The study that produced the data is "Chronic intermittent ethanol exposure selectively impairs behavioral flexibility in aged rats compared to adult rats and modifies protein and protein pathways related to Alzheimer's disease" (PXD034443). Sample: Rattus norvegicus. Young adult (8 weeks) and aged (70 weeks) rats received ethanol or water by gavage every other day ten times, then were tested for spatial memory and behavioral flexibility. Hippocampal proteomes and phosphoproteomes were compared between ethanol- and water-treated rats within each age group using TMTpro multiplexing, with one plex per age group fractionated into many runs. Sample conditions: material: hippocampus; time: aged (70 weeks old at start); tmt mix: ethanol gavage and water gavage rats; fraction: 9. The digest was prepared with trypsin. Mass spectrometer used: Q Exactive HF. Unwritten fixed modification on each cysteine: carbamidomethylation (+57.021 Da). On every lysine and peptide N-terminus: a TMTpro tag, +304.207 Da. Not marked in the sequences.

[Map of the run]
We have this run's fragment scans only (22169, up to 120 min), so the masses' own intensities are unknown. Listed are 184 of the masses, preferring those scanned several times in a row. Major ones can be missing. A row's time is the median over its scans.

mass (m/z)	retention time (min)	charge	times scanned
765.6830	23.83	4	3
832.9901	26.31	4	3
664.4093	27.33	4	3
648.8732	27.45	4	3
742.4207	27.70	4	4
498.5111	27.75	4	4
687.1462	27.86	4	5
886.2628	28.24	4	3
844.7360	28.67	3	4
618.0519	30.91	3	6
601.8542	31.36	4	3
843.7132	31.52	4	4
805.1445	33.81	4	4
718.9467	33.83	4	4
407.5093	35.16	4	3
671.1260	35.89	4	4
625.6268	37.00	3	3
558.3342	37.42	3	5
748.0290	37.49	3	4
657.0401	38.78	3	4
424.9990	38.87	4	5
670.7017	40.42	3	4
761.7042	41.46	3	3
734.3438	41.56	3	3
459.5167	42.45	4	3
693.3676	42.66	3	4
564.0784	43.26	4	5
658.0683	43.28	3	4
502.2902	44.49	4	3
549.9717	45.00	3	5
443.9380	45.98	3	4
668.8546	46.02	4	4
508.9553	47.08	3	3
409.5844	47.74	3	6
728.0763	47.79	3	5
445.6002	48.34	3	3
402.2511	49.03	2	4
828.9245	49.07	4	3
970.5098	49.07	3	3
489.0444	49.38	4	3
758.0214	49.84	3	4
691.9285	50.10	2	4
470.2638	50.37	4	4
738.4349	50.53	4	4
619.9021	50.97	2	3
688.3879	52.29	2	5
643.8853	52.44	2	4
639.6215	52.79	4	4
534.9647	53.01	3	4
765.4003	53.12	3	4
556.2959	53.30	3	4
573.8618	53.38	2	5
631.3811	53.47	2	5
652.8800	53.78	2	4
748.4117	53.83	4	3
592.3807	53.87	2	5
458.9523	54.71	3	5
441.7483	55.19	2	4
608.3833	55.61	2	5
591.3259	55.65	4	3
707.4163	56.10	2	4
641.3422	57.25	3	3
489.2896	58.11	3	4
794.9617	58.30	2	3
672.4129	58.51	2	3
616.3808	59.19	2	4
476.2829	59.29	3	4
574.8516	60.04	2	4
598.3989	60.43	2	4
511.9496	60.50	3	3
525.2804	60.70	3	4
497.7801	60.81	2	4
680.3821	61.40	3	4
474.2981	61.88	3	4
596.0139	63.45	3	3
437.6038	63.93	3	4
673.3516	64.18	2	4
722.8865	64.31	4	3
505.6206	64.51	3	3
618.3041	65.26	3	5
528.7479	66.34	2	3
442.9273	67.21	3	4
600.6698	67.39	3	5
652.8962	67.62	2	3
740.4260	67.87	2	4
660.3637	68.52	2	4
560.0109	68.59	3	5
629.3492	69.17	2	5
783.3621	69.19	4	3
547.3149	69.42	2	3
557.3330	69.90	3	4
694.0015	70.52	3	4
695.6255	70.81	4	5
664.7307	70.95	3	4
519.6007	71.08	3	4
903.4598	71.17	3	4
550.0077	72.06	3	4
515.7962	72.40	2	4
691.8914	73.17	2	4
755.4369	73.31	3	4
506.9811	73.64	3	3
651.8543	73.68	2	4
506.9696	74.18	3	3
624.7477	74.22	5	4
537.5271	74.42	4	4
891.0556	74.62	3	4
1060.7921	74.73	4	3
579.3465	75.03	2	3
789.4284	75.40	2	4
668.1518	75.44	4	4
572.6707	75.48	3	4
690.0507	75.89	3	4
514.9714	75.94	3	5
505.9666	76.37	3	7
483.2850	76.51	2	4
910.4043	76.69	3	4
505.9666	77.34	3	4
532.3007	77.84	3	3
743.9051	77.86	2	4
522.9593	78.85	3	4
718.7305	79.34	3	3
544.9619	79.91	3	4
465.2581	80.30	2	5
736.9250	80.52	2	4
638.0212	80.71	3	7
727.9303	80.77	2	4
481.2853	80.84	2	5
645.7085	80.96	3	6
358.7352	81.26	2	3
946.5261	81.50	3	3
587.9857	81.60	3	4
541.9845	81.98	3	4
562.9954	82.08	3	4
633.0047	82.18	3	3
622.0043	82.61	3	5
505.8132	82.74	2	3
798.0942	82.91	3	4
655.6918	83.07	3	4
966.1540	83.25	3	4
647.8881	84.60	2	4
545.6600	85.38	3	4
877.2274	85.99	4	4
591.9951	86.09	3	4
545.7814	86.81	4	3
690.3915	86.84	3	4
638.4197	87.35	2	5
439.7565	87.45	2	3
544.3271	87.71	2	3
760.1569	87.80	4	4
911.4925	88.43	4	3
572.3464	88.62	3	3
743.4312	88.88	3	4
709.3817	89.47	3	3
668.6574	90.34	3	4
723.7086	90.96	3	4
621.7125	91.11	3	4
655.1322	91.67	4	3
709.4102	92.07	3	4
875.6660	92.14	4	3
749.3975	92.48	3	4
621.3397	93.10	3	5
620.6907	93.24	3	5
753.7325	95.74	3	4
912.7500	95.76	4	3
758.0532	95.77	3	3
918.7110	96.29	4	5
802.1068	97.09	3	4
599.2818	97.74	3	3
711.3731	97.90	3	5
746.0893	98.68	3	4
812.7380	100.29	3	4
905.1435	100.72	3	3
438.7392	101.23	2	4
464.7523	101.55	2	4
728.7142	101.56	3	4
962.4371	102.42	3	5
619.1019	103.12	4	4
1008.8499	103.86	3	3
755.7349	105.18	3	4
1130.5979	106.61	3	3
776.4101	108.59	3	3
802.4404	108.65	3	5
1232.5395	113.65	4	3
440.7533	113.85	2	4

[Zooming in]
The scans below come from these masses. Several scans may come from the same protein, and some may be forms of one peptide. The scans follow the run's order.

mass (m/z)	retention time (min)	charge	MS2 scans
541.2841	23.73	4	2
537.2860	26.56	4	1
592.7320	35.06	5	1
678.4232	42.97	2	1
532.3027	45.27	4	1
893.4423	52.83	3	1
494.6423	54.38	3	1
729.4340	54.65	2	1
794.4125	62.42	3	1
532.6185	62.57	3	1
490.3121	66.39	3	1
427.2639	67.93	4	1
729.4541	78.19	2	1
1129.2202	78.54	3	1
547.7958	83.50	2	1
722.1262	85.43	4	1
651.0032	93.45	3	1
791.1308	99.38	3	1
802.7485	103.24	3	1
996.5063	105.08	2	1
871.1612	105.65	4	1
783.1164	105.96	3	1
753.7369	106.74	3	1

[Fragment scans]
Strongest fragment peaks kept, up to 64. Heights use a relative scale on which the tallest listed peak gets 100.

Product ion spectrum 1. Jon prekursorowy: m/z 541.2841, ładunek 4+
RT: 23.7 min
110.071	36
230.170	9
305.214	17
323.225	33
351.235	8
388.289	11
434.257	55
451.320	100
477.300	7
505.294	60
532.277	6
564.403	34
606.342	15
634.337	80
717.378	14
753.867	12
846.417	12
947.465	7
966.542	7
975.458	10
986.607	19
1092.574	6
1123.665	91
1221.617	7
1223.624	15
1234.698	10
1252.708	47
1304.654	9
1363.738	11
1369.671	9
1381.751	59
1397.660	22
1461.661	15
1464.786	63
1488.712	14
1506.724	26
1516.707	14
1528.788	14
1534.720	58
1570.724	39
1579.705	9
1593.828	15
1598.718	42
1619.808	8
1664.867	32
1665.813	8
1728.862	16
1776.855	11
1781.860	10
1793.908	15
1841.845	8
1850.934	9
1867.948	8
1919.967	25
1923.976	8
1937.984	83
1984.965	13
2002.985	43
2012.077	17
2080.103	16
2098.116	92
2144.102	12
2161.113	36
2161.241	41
What each peak is: y1 (451.320), y6 (1123.665), b3 (634.337), y9-CH4SO (1464.786), b2 (505.294), y8 (1381.751), b10-CH4SO (1534.720), b1 (434.257), y7 (1252.708), b10 (1598.718), a10 (1570.724), imm. H (110.071), y2 (564.403), y11-CH4SO (1664.867), b9-CH4SO (1397.660), y5 (986.607), tag ion (305.214), y11 (1728.862), b9 (1461.661), y10-CH4SO (1593.828), a3 (606.342), y9 (1528.788), b4-CH4SO (717.378), b5-CH4SO (846.417), y8-H2O (1363.738), b6-CH4SO (975.458), y7-H2O (1234.698), y3++ (351.235), a2 (477.300)
Likeliest peptide: EAEM(ox)EEHREHIK (very high, 99%)
From: Eukaryotic translation initiation factor 4 gamma 1 (Eif4g1, D3ZU13)

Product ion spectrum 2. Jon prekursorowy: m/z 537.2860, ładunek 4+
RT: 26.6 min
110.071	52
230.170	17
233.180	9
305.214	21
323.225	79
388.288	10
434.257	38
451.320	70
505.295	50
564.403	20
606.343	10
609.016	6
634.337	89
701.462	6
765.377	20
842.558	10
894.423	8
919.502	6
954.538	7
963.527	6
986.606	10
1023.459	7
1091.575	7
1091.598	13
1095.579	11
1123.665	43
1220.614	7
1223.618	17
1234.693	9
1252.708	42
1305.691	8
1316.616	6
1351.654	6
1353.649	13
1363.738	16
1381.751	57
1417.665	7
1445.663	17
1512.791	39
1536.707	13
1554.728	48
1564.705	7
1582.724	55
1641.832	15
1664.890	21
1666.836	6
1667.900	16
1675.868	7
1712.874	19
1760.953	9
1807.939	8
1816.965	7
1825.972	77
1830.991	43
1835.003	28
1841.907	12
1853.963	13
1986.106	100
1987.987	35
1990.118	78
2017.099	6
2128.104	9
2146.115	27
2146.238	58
Against scan 1, the neutral mass is about 15.99 Da lighter. The peaks in common include scan 1's b2, b3, y1, y2, y5, y6, y7 and y8. Moved by the same mass: scan 1's b9 to 1445.663, b10 to 1582.724, y9 to 1512.791, y11 to 1712.874.
What each peak is: b3 (634.337), y1 (451.320), y8 (1381.751), b10 (1582.724), imm. H (110.071), b2 (505.295), a10 (1554.728), y6 (1123.665), y7 (1252.708), y9 (1512.791), b1 (434.257), parent (2146.115), tag ion (305.214), y2 (564.403), b4 (765.377), y11 (1712.874), b9 (1445.663), y8-H2O (1363.738), y10 (1641.832), a3 (606.343), y5 (986.606), y7-H2O (1234.693), b5 (894.423), a9 (1417.665), b10-H2O (1564.705), b6 (1023.459), b8 (1316.616), y3 (701.462)
Likeliest peptide: EAEMEEHREHIK (very high, 99%)
From: Eukaryotic translation initiation factor 4 gamma 1 (Eif4g1, D3ZU13)

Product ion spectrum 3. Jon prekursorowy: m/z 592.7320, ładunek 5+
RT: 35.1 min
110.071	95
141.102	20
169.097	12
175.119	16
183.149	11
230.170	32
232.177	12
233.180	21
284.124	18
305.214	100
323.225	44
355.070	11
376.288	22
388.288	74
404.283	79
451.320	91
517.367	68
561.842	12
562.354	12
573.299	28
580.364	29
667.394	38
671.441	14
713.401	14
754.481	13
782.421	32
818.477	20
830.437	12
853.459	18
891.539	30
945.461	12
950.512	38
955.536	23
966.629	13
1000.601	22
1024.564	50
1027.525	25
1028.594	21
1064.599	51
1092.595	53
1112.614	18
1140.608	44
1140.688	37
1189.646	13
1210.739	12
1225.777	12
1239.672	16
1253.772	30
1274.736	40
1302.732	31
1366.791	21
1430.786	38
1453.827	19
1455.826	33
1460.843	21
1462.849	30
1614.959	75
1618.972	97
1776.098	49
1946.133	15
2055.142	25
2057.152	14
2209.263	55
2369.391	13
What each peak is: tag ion (305.214), imm. H (110.071), y1 (451.320), b1 (404.283), b2 (517.367), b7 (1092.595), a7 (1064.599), a9 (1274.736), y6 (950.512), y3 (667.394), b10 (1430.786), y4 (782.421), b9 (1302.732), b6-CH4SO (891.539), y2 (580.364), b6 (955.536), a1 (376.288), b10-CH4SO (1366.791), b7-CH4SO (1028.594), b5 (818.477), y5 (853.459), int PAD (284.124), b12-CH4SO (1946.133), b4 (671.441), b5-CH4SO (754.481), b8 (1189.646), y2-H2O (562.354)
Likeliest peptide: VLPGM(ox)HHPIQM(ox)KPADSEK (very high, 99%)
From: CUGBP Elav-like family member 1 (Celf1, Q4QQT3)

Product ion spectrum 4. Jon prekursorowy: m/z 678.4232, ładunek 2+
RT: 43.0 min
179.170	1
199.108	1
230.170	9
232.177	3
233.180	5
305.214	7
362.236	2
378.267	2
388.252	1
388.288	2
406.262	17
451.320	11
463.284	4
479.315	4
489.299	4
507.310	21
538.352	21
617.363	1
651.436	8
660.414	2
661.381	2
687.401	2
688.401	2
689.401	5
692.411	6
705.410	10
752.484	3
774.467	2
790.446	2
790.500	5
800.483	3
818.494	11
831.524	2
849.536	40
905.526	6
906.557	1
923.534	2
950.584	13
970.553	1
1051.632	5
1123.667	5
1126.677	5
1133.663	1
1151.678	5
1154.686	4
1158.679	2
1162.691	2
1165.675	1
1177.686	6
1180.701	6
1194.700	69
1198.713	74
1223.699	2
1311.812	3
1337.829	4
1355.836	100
What each peak is: parent (1355.836), y5 (849.536), y2 (538.352), b2 (507.310), b1 (406.262), y6 (950.584), b5 (818.494), y1 (451.320), b4 (705.410), y3 (651.436), tag ion (305.214), b6 (905.526), a5 (790.500), b2-H2O (489.299), a2 (479.315), y4 (752.484), b5-H2O (800.483), a1 (378.267), y5-H2O (831.524), b4-H2O (687.401)
Likeliest peptide: TTPTISK (very high, 99%)
From: Microtubule-associated protein (Map4, A0A8I6ART8)

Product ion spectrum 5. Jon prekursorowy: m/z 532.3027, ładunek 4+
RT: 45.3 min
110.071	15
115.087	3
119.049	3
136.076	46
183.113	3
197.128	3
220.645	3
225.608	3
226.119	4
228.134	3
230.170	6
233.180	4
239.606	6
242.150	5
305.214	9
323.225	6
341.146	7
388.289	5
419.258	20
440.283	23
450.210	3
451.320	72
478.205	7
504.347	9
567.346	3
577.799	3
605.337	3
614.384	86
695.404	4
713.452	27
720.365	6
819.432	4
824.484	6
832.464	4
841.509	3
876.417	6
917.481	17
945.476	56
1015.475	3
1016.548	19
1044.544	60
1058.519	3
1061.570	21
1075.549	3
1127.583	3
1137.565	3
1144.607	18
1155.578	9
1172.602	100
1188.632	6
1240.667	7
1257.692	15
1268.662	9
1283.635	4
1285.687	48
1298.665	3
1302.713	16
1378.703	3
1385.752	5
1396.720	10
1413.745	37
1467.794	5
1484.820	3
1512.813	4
What each peak is: b7 (1172.602), y2 (614.384), y1 (451.320), b6 (1044.544), b5 (945.476), b8 (1285.687), imm. Y (136.076), b9 (1413.745), y3 (713.452), a6 (1016.548), a7 (1144.607), a5 (917.481), a8 (1257.692), imm. H (110.071), b9-NH3 (1396.720), b7-NH3 (1155.578), b8-NH3 (1268.662), tag ion (305.214), y4-NH3 (824.484), a9 (1385.752), int QL (242.150), b10 (1512.813), b7-H2O++ (577.799), int VQ (228.134), y4 (841.509), a10 (1484.820)
Likeliest peptide: PQDHYVQLQVYK (very high, 99%)
From: Cell surface glycoprotein MUC18 (Mcam, Q9EPF2)

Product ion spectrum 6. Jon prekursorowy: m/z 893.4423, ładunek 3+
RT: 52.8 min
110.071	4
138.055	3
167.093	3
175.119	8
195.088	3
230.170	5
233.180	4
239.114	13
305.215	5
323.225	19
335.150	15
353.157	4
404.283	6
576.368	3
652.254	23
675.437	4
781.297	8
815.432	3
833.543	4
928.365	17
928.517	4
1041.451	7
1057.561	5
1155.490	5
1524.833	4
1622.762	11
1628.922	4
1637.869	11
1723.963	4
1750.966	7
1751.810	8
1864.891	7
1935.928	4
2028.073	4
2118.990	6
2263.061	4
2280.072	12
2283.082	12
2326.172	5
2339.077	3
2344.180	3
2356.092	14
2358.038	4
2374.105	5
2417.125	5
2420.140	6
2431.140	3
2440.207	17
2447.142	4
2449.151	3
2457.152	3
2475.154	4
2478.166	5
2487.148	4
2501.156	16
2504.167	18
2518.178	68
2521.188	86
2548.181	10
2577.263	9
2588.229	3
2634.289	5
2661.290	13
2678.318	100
What each peak is: no assignments
Likeliest peptide: unknown

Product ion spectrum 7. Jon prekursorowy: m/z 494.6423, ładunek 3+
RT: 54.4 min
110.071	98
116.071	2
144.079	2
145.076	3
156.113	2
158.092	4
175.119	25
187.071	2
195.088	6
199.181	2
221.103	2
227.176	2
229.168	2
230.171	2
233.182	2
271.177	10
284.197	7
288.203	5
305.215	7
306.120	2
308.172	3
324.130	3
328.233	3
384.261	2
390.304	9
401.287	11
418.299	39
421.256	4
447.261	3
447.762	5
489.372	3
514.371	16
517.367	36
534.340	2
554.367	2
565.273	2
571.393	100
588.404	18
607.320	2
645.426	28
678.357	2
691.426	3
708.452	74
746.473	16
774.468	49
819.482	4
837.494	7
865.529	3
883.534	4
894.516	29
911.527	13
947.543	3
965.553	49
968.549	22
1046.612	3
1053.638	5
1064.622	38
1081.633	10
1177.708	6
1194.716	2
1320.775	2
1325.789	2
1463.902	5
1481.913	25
What each peak is: y5 (571.393), imm. H (110.071), y6 (708.452), y9 (965.553), b5 (774.468), b1 (418.299), y10 (1064.622), b2 (517.367), y8 (894.516), b4 (645.426), parent (1481.913), y1 (175.119), b7 (968.549), b3 (588.404), a5 (746.473), y4 (514.371), b6 (911.527), y3 (401.287), y2-NH3 (271.177), b8 (1081.633), a1 (390.304), y7 (837.494), tag ion (305.215), int GLI (284.197), int HG (195.088), a8 (1053.638), y2 (288.203), y8++ (447.762), a6 (883.534), y7-H2O (819.482), y1-NH3 (158.092), int HGLI (421.256), int HGL (308.172), a2 (489.372), b6-H2O++ (447.261), y9-H2O (947.543), y6-NH3 (691.426), y10-H2O (1046.612), int GEH (324.130), y3-NH3 (384.261), b9 (1194.716), int GE (187.071), int LI-CO (199.181), y5-NH3 (554.367), int GEH-H2O (306.120), int LI (227.176)
Likeliest peptide: LVAGEHGLIIR (very high, 99%)
From: Nardilysin (Nrdc, P47245)

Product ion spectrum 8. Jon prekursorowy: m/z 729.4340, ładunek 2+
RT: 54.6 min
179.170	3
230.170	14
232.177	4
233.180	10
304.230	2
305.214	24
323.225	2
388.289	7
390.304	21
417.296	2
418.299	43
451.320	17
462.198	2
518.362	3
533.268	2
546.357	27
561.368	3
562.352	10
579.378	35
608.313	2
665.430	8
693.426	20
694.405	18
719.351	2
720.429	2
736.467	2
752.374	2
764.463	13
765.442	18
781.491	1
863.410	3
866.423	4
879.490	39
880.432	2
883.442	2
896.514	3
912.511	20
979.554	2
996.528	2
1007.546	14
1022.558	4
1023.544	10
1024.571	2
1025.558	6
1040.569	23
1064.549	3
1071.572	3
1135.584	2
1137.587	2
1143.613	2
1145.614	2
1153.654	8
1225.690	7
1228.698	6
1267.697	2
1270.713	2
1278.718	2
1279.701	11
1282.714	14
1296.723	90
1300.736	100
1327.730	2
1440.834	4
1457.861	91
What each peak is: parent (1457.861), b1 (418.299), b5 (879.490), y2 (579.378), b2 (546.357), tag ion (305.214), y6 (1040.569), a1 (390.304), b3 (693.426), y5 (912.511), y3 (694.405), y4 (765.442), y1 (451.320), b6 (1007.546), b4 (764.463), y6-NH3 (1023.544), y2-NH3 (562.352), a3 (665.430), y6-H2O (1022.558), a2 (518.362), y2-H2O (561.368), a6 (979.554), a4 (736.467), parent-H2O++ (720.429), int QFAD (462.198)
Likeliest peptide: IQFADQK (very high, 99%)
From: Adenosylhomocysteinase-like 2 (Ahcyl2, A0A8I6ABA9)

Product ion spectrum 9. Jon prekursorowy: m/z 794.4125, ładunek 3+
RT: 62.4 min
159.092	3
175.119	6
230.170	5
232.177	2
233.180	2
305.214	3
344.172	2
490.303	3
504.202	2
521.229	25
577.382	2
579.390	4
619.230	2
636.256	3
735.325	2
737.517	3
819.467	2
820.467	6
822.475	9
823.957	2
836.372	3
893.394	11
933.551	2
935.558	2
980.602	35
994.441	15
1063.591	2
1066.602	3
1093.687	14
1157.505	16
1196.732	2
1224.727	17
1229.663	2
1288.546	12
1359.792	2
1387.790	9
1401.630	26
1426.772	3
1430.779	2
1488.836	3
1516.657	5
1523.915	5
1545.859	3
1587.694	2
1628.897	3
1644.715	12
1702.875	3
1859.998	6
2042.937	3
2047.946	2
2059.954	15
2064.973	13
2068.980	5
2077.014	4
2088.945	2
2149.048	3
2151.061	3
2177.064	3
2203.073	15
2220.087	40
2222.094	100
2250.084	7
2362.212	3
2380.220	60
What each peak is: b4 (980.602), y11 (1401.630), y3 (521.229), b6 (1224.727), y9 (1157.505), y8 (994.441), b5 (1093.687), y10 (1288.546), y14 (1644.715), y7 (893.394), b7 (1387.790), y1 (175.119), y12 (1516.657), b10-H2O (1628.897), y4 (636.256), b9 (1545.859), imm. W (159.092), b8 (1488.836), b1 (737.517), y6 (836.372), tag ion (305.214), y13 (1587.694), a6 (1196.732), y5 (735.325), y2-NH3 (344.172), b10++ (823.957), a7 (1359.792), y4-NH3 (619.230), y3-NH3 (504.202)
Likeliest peptide: KGADIMYTGTVDCWR (very high, 99%)
From: ADP/ATP translocase 1 (Slc25a4, Q05962)

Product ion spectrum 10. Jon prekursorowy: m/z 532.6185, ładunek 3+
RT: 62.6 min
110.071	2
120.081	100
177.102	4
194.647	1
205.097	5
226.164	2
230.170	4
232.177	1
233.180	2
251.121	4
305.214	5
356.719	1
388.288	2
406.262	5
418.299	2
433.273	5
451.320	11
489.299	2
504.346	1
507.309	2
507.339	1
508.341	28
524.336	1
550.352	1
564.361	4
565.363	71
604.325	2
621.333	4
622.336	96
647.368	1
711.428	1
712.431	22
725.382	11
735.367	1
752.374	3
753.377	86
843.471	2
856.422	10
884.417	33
What each peak is: imm. F (120.081), b3 (622.336), b4 (753.377), y3 (565.363), b5 (884.417), y2 (508.341), y4 (712.431), y1 (451.320), a4 (725.382), a5 (856.422), b1 (406.262), int FG (205.097), tag ion (305.214), int FG-CO (177.102), b2 (507.309), b3-H2O (604.325), y1++ (226.164), y5 (843.471), b2-H2O (489.299), b4-H2O (735.367), y4++ (356.719)
Likeliest peptide: TTDMMFGGK (very high, 99%)
From: Adenosylhomocysteinase-like 2 (Ahcyl2, A0A8I6ABA9)

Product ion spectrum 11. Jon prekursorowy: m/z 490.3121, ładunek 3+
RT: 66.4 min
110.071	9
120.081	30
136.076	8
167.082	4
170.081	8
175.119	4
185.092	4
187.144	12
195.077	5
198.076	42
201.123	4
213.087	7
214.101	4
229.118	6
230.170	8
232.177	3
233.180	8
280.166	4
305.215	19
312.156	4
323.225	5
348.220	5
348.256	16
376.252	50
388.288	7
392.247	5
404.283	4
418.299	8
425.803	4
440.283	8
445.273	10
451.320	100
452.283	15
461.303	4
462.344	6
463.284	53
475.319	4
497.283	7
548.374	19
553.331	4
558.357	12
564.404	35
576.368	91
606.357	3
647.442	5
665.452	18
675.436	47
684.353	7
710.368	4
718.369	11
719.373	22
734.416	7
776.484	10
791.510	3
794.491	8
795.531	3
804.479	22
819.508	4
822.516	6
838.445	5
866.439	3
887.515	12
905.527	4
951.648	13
What each peak is: y1 (451.320), b3 (576.368), b2 (463.284), b1 (376.252), b4 (675.436), y2 (564.404), b5 (804.479), tag ion (305.215), a3 (548.374), y3 (665.452), a1 (348.256), b3-H2O (558.357), b6-H2O (887.515), y4-H2O (776.484), b2-H2O (445.273), y4 (794.491), int VE (229.118), y3-H2O (647.442), b6 (905.527), int SI (201.123)
Likeliest peptide: ASIVETLK (very high, 99%)
From: ATP-dependent RNA helicase DHX29 (Dhx29, D3ZHW0)

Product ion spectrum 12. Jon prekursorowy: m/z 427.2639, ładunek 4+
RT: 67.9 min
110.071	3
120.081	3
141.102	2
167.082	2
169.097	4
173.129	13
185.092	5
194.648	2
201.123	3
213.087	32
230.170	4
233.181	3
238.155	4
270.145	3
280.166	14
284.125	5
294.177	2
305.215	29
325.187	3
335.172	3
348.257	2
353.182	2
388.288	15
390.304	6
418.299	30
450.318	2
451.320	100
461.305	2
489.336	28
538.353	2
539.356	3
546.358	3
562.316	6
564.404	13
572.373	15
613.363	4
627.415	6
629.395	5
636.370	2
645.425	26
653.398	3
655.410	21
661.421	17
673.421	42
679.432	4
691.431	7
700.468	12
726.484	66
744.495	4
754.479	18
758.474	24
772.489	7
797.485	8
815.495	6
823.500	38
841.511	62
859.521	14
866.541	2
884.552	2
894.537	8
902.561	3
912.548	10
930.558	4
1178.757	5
What each peak is: y1 (451.320), b6-H2O (841.511), b4 (673.421), int PD (213.087), b1 (418.299), tag ion (305.215), b2 (489.336), a4 (645.425), y4-H2O (758.474), b4-H2O (655.410), b5-H2O (754.479), y3-H2O (661.421), b3 (572.373), b6 (859.521), y2 (564.404), int TV-CO (173.129), b7-H2O (912.548), b5 (772.489), a1 (390.304), int APD (284.125), int T(-h2o)T (185.092), b7 (930.558), int AP (169.097), y3 (679.432), a5 (744.495), int TV (201.123), a7 (902.561), int T(-h2o)T-H2O (167.082), int AP-CO (141.102)
Likeliest peptide: LAT(-h2o)TVSAPDLK (moderate, 80%); alternatively LATT(-h2o)VSAPDLK (very low, 10%)
From: Microtubule-associated protein (Map4, A0A8I6ART8)

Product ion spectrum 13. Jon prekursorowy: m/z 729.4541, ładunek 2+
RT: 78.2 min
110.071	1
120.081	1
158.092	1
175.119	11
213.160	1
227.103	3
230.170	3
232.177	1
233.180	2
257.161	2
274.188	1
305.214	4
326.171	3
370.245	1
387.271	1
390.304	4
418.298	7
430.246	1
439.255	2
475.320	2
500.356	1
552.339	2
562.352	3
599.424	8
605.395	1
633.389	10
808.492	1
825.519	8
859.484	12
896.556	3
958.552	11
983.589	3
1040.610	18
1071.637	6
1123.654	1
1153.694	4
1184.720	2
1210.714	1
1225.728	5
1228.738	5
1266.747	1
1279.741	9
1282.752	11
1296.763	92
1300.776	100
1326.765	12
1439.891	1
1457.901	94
What each peak is: parent (1457.901), y10 (1040.610), b6 (859.484), y1 (175.119), b7 (958.552), b4 (633.389), y5 (599.424), y7 (825.519), b1 (418.298), b8 (1071.637), a1 (390.304), tag ion (305.214), y8 (896.556), y9 (983.589), b3 (562.352), int PEV (326.171), b9 (1184.720), y2-NH3 (257.161), int PEVL (439.255), b2 (475.320), int PEVLL (552.339), a4 (605.395), y4 (500.356), y7-NH3 (808.492), y2 (274.188), y3-NH3 (370.245), y3 (387.271), y1-NH3 (158.092)
Likeliest peptide: LGSAPEVLLVR (very high, 99%)
From: Tripartite motif-containing protein 3 (Trim3, O70277)

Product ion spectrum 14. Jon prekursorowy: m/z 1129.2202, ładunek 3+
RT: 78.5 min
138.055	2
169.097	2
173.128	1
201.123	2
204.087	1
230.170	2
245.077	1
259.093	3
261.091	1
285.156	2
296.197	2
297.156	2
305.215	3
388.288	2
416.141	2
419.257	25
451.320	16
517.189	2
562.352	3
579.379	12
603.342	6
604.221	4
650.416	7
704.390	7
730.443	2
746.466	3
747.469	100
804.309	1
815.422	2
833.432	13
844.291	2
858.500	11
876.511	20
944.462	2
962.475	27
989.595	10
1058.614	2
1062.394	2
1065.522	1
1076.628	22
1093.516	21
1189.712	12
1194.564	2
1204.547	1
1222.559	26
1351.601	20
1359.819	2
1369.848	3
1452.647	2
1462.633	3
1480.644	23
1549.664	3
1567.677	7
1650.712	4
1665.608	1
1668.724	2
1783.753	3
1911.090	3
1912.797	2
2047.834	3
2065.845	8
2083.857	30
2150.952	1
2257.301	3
What each peak is: y4 (747.469), b16 (2083.857), b6 (962.475), b8 (1222.559), b1 (419.257), b10 (1480.644), y7 (1076.628), b7 (1093.516), y5 (876.511), b9 (1351.601), y1 (451.320), b5 (833.432), y2 (579.379), y8 (1189.712), y5-H2O (858.500), y6 (989.595), b16-H2O (2065.845), b11 (1567.677), b4 (704.390), y3 (650.416), b3 (603.342), b12-H2O (1650.712), y2-NH3 (562.352), b11-H2O (1549.664), b13 (1783.753), int EE (259.093), b10-H2O (1462.633), tag ion (305.215), y4-NH3 (730.443), int DENG (416.141), y7-H2O (1058.614), y10 (1359.819), b12 (1668.724), b5-H2O (815.422), int LS (201.123), int PAQ (297.156), b14 (1912.797), int NGL (285.156), a10 (1452.647), int PA (169.097), a8 (1194.564), b6-H2O (944.462), int DE (245.077), a7 (1065.522), int EM (261.091), b8-H2O (1204.547), int LS-CO (173.128)
Likeliest peptide: NPSTEEMEEESTDENGLLSLEPAQK (very high, 99%)
From: Cell surface glycoprotein MUC18 (Mcam, Q9EPF2)

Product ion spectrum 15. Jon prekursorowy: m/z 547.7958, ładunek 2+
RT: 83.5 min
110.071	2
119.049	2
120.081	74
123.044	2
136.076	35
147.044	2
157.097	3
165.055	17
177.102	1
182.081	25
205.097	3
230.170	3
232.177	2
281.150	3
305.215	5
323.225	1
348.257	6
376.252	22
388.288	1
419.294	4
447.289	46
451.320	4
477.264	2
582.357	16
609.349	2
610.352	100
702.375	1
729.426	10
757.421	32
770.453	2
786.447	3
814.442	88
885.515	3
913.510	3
What each peak is: b3 (610.352), b5 (814.442), imm. F (120.081), b2 (447.289), imm. Y (136.076), b4 (757.421), y1 (182.081), b1 (376.252), a3 (582.357), a4 (729.426), a1 (348.257), tag ion (305.215), a2 (419.294), int FG (205.097), y2 (281.150), a6 (885.515), a5 (786.447), b6 (913.510), int GV (157.097), int FG-CO (177.102)
Likeliest peptide: AAYFGVY (very high, 99%)
From: ADP/ATP translocase 1 (Slc25a4, Q05962)

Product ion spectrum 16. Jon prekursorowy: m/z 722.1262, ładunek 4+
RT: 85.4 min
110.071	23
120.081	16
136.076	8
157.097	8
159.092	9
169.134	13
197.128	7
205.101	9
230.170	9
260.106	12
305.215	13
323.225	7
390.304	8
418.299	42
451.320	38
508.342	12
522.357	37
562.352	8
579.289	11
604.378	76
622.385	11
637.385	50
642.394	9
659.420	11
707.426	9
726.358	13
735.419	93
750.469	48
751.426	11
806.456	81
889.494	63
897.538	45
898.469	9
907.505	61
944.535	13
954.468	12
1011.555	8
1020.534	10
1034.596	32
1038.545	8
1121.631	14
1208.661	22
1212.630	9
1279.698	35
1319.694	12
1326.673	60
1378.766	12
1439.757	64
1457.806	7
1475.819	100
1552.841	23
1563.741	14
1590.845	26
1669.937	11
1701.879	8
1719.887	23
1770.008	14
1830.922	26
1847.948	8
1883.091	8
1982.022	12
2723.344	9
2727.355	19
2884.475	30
What each peak is: y11 (1475.819), b3 (735.419), b4 (806.456), b2 (604.378), b5-H2O (889.494), b5 (907.505), y3 (637.385), y4 (750.469), y5 (897.538), b1 (418.299), y1 (451.320), y2 (522.357), y9 (1279.698), y6 (1034.596), y12 (1590.845), y14-NH3 (1830.922), imm. H (110.071), y13 (1719.887), y8 (1208.661), imm. F (120.081), y7 (1121.631), int PV-CO (169.134), tag ion (305.215), y10 (1378.766), int MQ (260.106), int PVASSH (579.289), b6-H2O (1020.534), a3 (707.426), imm. W (159.092), y13-H2O (1701.879), a1 (390.304), y14 (1847.948), b6 (1038.545), int PV (197.128), y11-H2O (1457.806)
Likeliest peptide: LWMATMQEDPVASSHFIDAK (very high, 99%)
From: Glutathione S-transferase omega-1 (Gsto1, Q9Z339)

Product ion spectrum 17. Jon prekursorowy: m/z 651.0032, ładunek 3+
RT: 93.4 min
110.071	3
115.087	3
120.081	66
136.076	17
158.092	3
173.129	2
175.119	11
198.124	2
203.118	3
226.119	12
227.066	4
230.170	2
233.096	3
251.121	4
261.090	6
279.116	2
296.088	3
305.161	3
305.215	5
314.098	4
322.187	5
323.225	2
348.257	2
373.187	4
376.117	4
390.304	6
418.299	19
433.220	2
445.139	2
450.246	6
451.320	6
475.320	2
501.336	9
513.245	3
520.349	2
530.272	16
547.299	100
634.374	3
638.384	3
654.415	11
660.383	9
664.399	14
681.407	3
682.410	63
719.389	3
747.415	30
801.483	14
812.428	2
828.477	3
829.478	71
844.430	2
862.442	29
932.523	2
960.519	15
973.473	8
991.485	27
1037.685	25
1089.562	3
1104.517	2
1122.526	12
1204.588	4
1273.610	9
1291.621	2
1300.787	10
What each peak is: y4 (547.299), b4 (829.478), imm. F (120.081), b3 (682.410), y6 (747.415), y7 (862.442), y8 (991.485), b1 (418.299), imm. Y (136.076), y4-NH3 (530.272), b5 (960.519), a4 (801.483), b3-H2O (664.399), y9 (1122.526), int PQ (226.119), a3 (654.415), y1 (175.119), b2-H2O (501.336), y5 (660.383), b8-H2O (1273.610), y8-H2O (973.473), int ME (261.090), a1 (390.304), y3 (450.246), tag ion (305.215), y2 (322.187), int FM-CO (251.121), b7 (1204.588), int MED (376.117), int PQF (373.187), y2-NH3 (305.161), int ME-CO (233.096), b6 (1089.562), y1-NH3 (158.092), b8 (1291.621), int PQ-CO (198.124), a5 (932.523), y9-H2O (1104.517), int FM (279.116), y3-NH3 (433.220), y7-H2O (844.430)
Likeliest peptide: ITYFMEDSIPQFR (very high, 99%)
From: Flamingo-like protein celsr2 (Q80Z62)

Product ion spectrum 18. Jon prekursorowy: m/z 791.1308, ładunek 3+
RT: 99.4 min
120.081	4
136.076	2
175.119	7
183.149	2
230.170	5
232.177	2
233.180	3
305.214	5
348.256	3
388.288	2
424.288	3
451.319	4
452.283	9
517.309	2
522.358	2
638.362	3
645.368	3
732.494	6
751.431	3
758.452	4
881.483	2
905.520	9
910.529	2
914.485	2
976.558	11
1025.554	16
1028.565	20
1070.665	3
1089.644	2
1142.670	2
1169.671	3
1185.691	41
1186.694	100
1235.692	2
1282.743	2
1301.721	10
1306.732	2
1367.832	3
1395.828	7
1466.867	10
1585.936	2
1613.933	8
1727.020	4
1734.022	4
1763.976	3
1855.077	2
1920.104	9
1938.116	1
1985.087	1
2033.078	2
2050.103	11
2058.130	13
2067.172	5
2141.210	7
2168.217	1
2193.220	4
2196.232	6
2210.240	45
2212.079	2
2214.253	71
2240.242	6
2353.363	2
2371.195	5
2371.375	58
What each peak is: y10 (1186.694), parent (2371.375), b4 (1185.691), y8 (976.558), y11 (1301.721), b7 (1466.867), b1 (452.283), y13 (1920.104), y7 (905.520), b8 (1613.933), b6 (1395.828), y1 (175.119), tag ion (305.214), y6 (758.452), y12 (1734.022), b9 (1727.020), imm. F (120.081), b2 (638.362), y10-NH3 (1169.671), y5 (645.368), b3 (1070.665), a6 (1367.832), a1 (424.288), b10 (1855.077), y9 (1089.644), y4 (517.309), b5 (1282.743), a8 (1585.936), b11-H2O (1938.116)
Likeliest peptide: FWKDPLAFLQTLQR (very high, 99%)
From: 25/26-hydroxycholesterol 7alpha-hydroxylase (Cyp7b1, A6IHA6)

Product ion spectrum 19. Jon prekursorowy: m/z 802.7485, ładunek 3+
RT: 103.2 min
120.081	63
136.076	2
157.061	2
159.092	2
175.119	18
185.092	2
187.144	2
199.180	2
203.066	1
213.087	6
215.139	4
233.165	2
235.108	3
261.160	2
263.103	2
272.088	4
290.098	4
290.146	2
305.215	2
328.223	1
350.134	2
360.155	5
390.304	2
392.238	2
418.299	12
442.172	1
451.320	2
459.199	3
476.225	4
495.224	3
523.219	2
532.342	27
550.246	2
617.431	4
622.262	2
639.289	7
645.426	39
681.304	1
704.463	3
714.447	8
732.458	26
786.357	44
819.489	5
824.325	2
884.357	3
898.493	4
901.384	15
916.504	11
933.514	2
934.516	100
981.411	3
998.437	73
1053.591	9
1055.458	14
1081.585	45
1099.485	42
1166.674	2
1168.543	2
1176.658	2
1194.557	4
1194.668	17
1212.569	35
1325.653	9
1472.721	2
What each peak is: b6 (934.516), y7 (998.437), imm. F (120.081), b7 (1081.585), y5 (786.357), y8 (1099.485), b3 (645.426), y9 (1212.569), b2 (532.342), b4 (732.458), y1 (175.119), b8 (1194.668), y6 (901.384), b1 (418.299), b6-H2O (916.504), y10 (1325.653), a7 (1053.591), b4-H2O (714.447), y4 (639.289), int PD (213.087), int PDF (360.155), b5 (819.489), y3 (476.225), int SSD (290.098), int SSD-H2O (272.088), int IT (215.139), a3 (617.431), y9-H2O (1194.557), int DF-CO (235.108), y7-NH3 (981.411), y6-NH3 (884.357), a4 (704.463), y3-NH3 (459.199), a8 (1166.674), int PDFY (523.219), a1 (390.304), int PD-CO (185.092), imm. W (159.092), y2 (290.146), y11 (1472.721), imm. Y (136.076), tag ion (305.215), int FL-CO (233.165), y8++ (550.246), int IT-CO (187.144), int PDFYWD (824.325), int SDF (350.134), y4-NH3 (622.262), b8-H2O (1176.658), int FL (261.160), int DF (263.103), int LIT (328.223), int SD (203.066)
Likeliest peptide: INLSSDFLITPDFYWDR (very high, 99%)
From: DUF155 domain-containing protein (Rmnd1, Q1W176)

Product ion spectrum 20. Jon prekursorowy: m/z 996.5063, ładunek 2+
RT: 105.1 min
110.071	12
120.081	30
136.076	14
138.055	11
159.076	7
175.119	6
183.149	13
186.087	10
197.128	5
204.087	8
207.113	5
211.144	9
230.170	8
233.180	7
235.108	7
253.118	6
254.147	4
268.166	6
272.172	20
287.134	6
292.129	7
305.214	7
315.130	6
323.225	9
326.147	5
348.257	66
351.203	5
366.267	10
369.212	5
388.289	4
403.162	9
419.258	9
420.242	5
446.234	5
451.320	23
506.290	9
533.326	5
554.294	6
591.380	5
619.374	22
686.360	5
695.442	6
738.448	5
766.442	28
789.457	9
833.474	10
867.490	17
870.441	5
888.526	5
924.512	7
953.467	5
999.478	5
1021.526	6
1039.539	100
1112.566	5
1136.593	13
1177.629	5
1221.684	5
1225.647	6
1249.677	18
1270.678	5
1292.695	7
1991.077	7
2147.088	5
What each peak is: b7 (1039.539), imm. F (120.081), b4 (766.442), b3 (619.374), b9 (1249.677), b5 (867.490), b8 (1136.593), int PL-CO (183.149), int GQ (186.087), b2 (506.290), int PL (211.144), b1 (419.258), int TG (159.076), b6 (924.512), y2-H2O (235.108), tag ion (305.214), int TGQ (287.134), int PLG (268.166), int PLGTGQ (554.294), b7-H2O (1021.526), y2 (253.118), a3 (591.380), y9 (953.467), a4 (738.448), int PLGT (369.212), a9 (1221.684)
Likeliest peptide: NSLFTGDPLGTGQFSF (very high, 99%)
From: Sec1 family domain-containing protein 1 (Scfd1, Q62991)

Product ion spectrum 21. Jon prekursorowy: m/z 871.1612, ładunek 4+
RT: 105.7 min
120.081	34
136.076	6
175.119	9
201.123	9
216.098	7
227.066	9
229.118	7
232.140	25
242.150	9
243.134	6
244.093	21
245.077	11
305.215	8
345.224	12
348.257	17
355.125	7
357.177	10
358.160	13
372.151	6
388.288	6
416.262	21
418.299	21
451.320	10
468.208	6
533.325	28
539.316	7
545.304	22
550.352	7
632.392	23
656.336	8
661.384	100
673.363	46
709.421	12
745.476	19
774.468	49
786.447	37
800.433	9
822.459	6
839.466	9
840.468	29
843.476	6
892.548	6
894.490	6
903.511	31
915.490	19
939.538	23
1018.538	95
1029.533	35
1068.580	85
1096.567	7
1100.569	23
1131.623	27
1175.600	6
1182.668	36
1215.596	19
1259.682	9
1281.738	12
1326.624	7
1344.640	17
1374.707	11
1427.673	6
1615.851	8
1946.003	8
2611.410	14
What each peak is: b3 (661.384), b6 (1018.538), b4 (774.468), y6 (673.363), y7 (786.447), y9 (1029.533), b5 (903.511), b2 (533.325), b7 (1131.623), y2 (232.140), y10 (1100.569), y5 (545.304), b1 (418.299), int DQ (244.093), y4 (416.262), y11 (1215.596), y8 (915.490), y12 (1344.640), int IED (358.160), y3 (345.224), b9 (1374.707), int ED (245.077), int DQI (357.177), int DL-CO (201.123), b8 (1259.682), y1 (175.119), int ED-H2O (227.066), int QI (242.150), tag ion (305.215), b11 (1615.851), y6-NH3 (656.336), y12-H2O (1326.624), int DL (229.118), int DQ-CO (216.098), y13-CH4SO (1427.673), int IE (243.134), int QDQ (372.151)
Likeliest peptide: IDQIEDLQDQLEDMM(ox)EDANEIQEALGR (low, 50%); alternatively IDQIEDLQDQLEDM(ox)MEDANEIQEALGR (low, 45%)
From: Charged multivesicular body protein 5 (Chmp5, Q4QQV8)

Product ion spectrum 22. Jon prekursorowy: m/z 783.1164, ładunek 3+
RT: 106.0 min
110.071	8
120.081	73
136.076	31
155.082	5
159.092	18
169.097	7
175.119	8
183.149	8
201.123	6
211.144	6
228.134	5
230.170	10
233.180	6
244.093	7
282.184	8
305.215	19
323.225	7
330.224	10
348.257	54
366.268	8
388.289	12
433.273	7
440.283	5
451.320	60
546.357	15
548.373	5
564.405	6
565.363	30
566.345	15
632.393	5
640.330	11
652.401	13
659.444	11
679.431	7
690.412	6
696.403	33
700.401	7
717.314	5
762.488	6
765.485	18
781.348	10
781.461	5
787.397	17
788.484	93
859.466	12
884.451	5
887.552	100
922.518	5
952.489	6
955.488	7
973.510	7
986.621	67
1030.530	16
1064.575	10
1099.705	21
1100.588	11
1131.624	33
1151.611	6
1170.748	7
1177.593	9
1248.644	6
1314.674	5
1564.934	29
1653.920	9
What each peak is: b5 (887.552), b4 (788.484), imm. F (120.081), b6 (986.621), y1 (451.320), y3 (696.403), imm. Y (136.076), y2 (565.363), b7 (1099.705), tag ion (305.215), y6 (1030.530), b2 (546.357), y4 (859.466), b3 (659.444), y7 (1177.593), y5 (973.510), b8 (1170.748), b1 (433.273), y8 (1248.644)
Likeliest peptide: QLLEVVLAFGNYMNK (very high, 99%)
From: Disheveled-associated activator of morphogenesis 1 (Daam1, A0A8I6GM04)

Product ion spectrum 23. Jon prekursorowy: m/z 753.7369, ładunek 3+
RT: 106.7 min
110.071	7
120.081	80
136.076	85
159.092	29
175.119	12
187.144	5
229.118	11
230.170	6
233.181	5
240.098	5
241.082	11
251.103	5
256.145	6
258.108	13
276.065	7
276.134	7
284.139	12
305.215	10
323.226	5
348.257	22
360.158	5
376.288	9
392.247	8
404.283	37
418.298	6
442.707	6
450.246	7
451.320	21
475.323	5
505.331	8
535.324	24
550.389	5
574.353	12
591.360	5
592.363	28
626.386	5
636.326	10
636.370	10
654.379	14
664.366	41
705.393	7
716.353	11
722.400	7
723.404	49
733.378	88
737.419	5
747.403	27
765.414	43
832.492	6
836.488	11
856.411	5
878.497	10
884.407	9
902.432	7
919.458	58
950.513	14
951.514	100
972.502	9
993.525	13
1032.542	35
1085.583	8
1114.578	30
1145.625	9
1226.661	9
What each peak is: b6 (951.514), y5 (733.378), imm. Y (136.076), imm. F (120.081), y6 (919.458), b4 (723.404), y7 (1032.542), b7 (1114.578), imm. W (159.092), b3 (592.363), y1 (175.119), int WP (284.139), b3-H2O (574.353), y5-NH3 (716.353), b5 (836.488), int ID (229.118), tag ion (305.215), y4 (636.326), y8 (1145.625), b2 (505.331), b1 (392.247), y3 (450.246), int FQ (276.134), b4-H2O (705.393), y6-NH3 (902.432), int WP-CO (256.145), int MID (360.158)
Likeliest peptide: SLSMIDYLIWPWFQR (very high, 99%)
From: Glutathione S-transferase omega-1 (Gsto1, Q9Z339)

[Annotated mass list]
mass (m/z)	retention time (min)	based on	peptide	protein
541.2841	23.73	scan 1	EAEM(ox)EEHREHIK	Eif4g1
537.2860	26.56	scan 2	EAEMEEHREHIK	Eif4g1
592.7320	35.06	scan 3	VLPGM(ox)HHPIQM(ox)KPADSEK	Celf1
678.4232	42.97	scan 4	TTPTISK	Map4
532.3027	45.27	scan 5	PQDHYVQLQVYK	Mcam
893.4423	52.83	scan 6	unlabelled	-
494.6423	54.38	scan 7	LVAGEHGLIIR	Nrdc
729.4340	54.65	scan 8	IQFADQK	Ahcyl2
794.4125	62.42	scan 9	KGADIMYTGTVDCWR	Slc25a4
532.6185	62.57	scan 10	TTDMMFGGK	Ahcyl2
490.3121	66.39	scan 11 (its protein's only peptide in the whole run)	ASIVETLK	Dhx29 (rests on one peptide)
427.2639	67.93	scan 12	LAT(-h2o)TVSAPDLK (site uncertain)	Map4
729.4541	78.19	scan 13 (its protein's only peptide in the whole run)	LGSAPEVLLVR	Trim3 (rests on one peptide)
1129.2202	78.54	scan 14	NPSTEEMEEESTDENGLLSLEPAQK	Mcam
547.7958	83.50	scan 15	AAYFGVY	Slc25a4
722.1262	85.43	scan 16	LWMATMQEDPVASSHFIDAK	Gsto1
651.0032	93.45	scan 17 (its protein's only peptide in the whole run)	ITYFMEDSIPQFR	Flamingo-like protein celsr2 (Q80Z62) (rests on one peptide)
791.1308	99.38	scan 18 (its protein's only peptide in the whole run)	FWKDPLAFLQTLQR	Cyp7b1 (rests on one peptide)
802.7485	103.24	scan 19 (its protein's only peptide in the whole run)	INLSSDFLITPDFYWDR	Rmnd1 (rests on one peptide)
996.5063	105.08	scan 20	NSLFTGDPLGTGQFSF	Scfd1
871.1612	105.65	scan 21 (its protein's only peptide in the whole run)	IDQIEDLQDQLEDMM(ox)EDANEIQEALGR (site uncertain)	Chmp5 (rests on one peptide)
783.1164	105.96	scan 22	QLLEVVLAFGNYMNK	Daam1
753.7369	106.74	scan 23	SLSMIDYLIWPWFQR	Gsto1

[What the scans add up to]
- Scans 4 and 12: 2 peptides of Microtubule-associated protein (Map4, A0A8I6ART8). These scans cover residues 1853-1859 and 1973-1983 of its 2207 residues.
- Scans 5 and 14: 2 peptides of Cell surface glycoprotein MUC18 (Mcam, Q9EPF2). These scans cover residues 125-136 and 290-314 of its 648 residues.
- Scans 8 and 10: 2 peptides of Adenosylhomocysteinase-like 2 (Ahcyl2, A0A8I6ABA9). These scans cover residues 161-167 and 423-431 of its 649 residues.
- Scans 9 and 15: 2 peptides of ADP/ATP translocase 1 (Slc25a4, Q05962). These scans cover residues 189-195 and 245-259 of its 298 residues.
- Scans 16 and 23: 2 peptides of Glutathione S-transferase omega-1 (Gsto1, Q9Z339). These scans cover residues 169-183 and 201-220 of its 241 residues.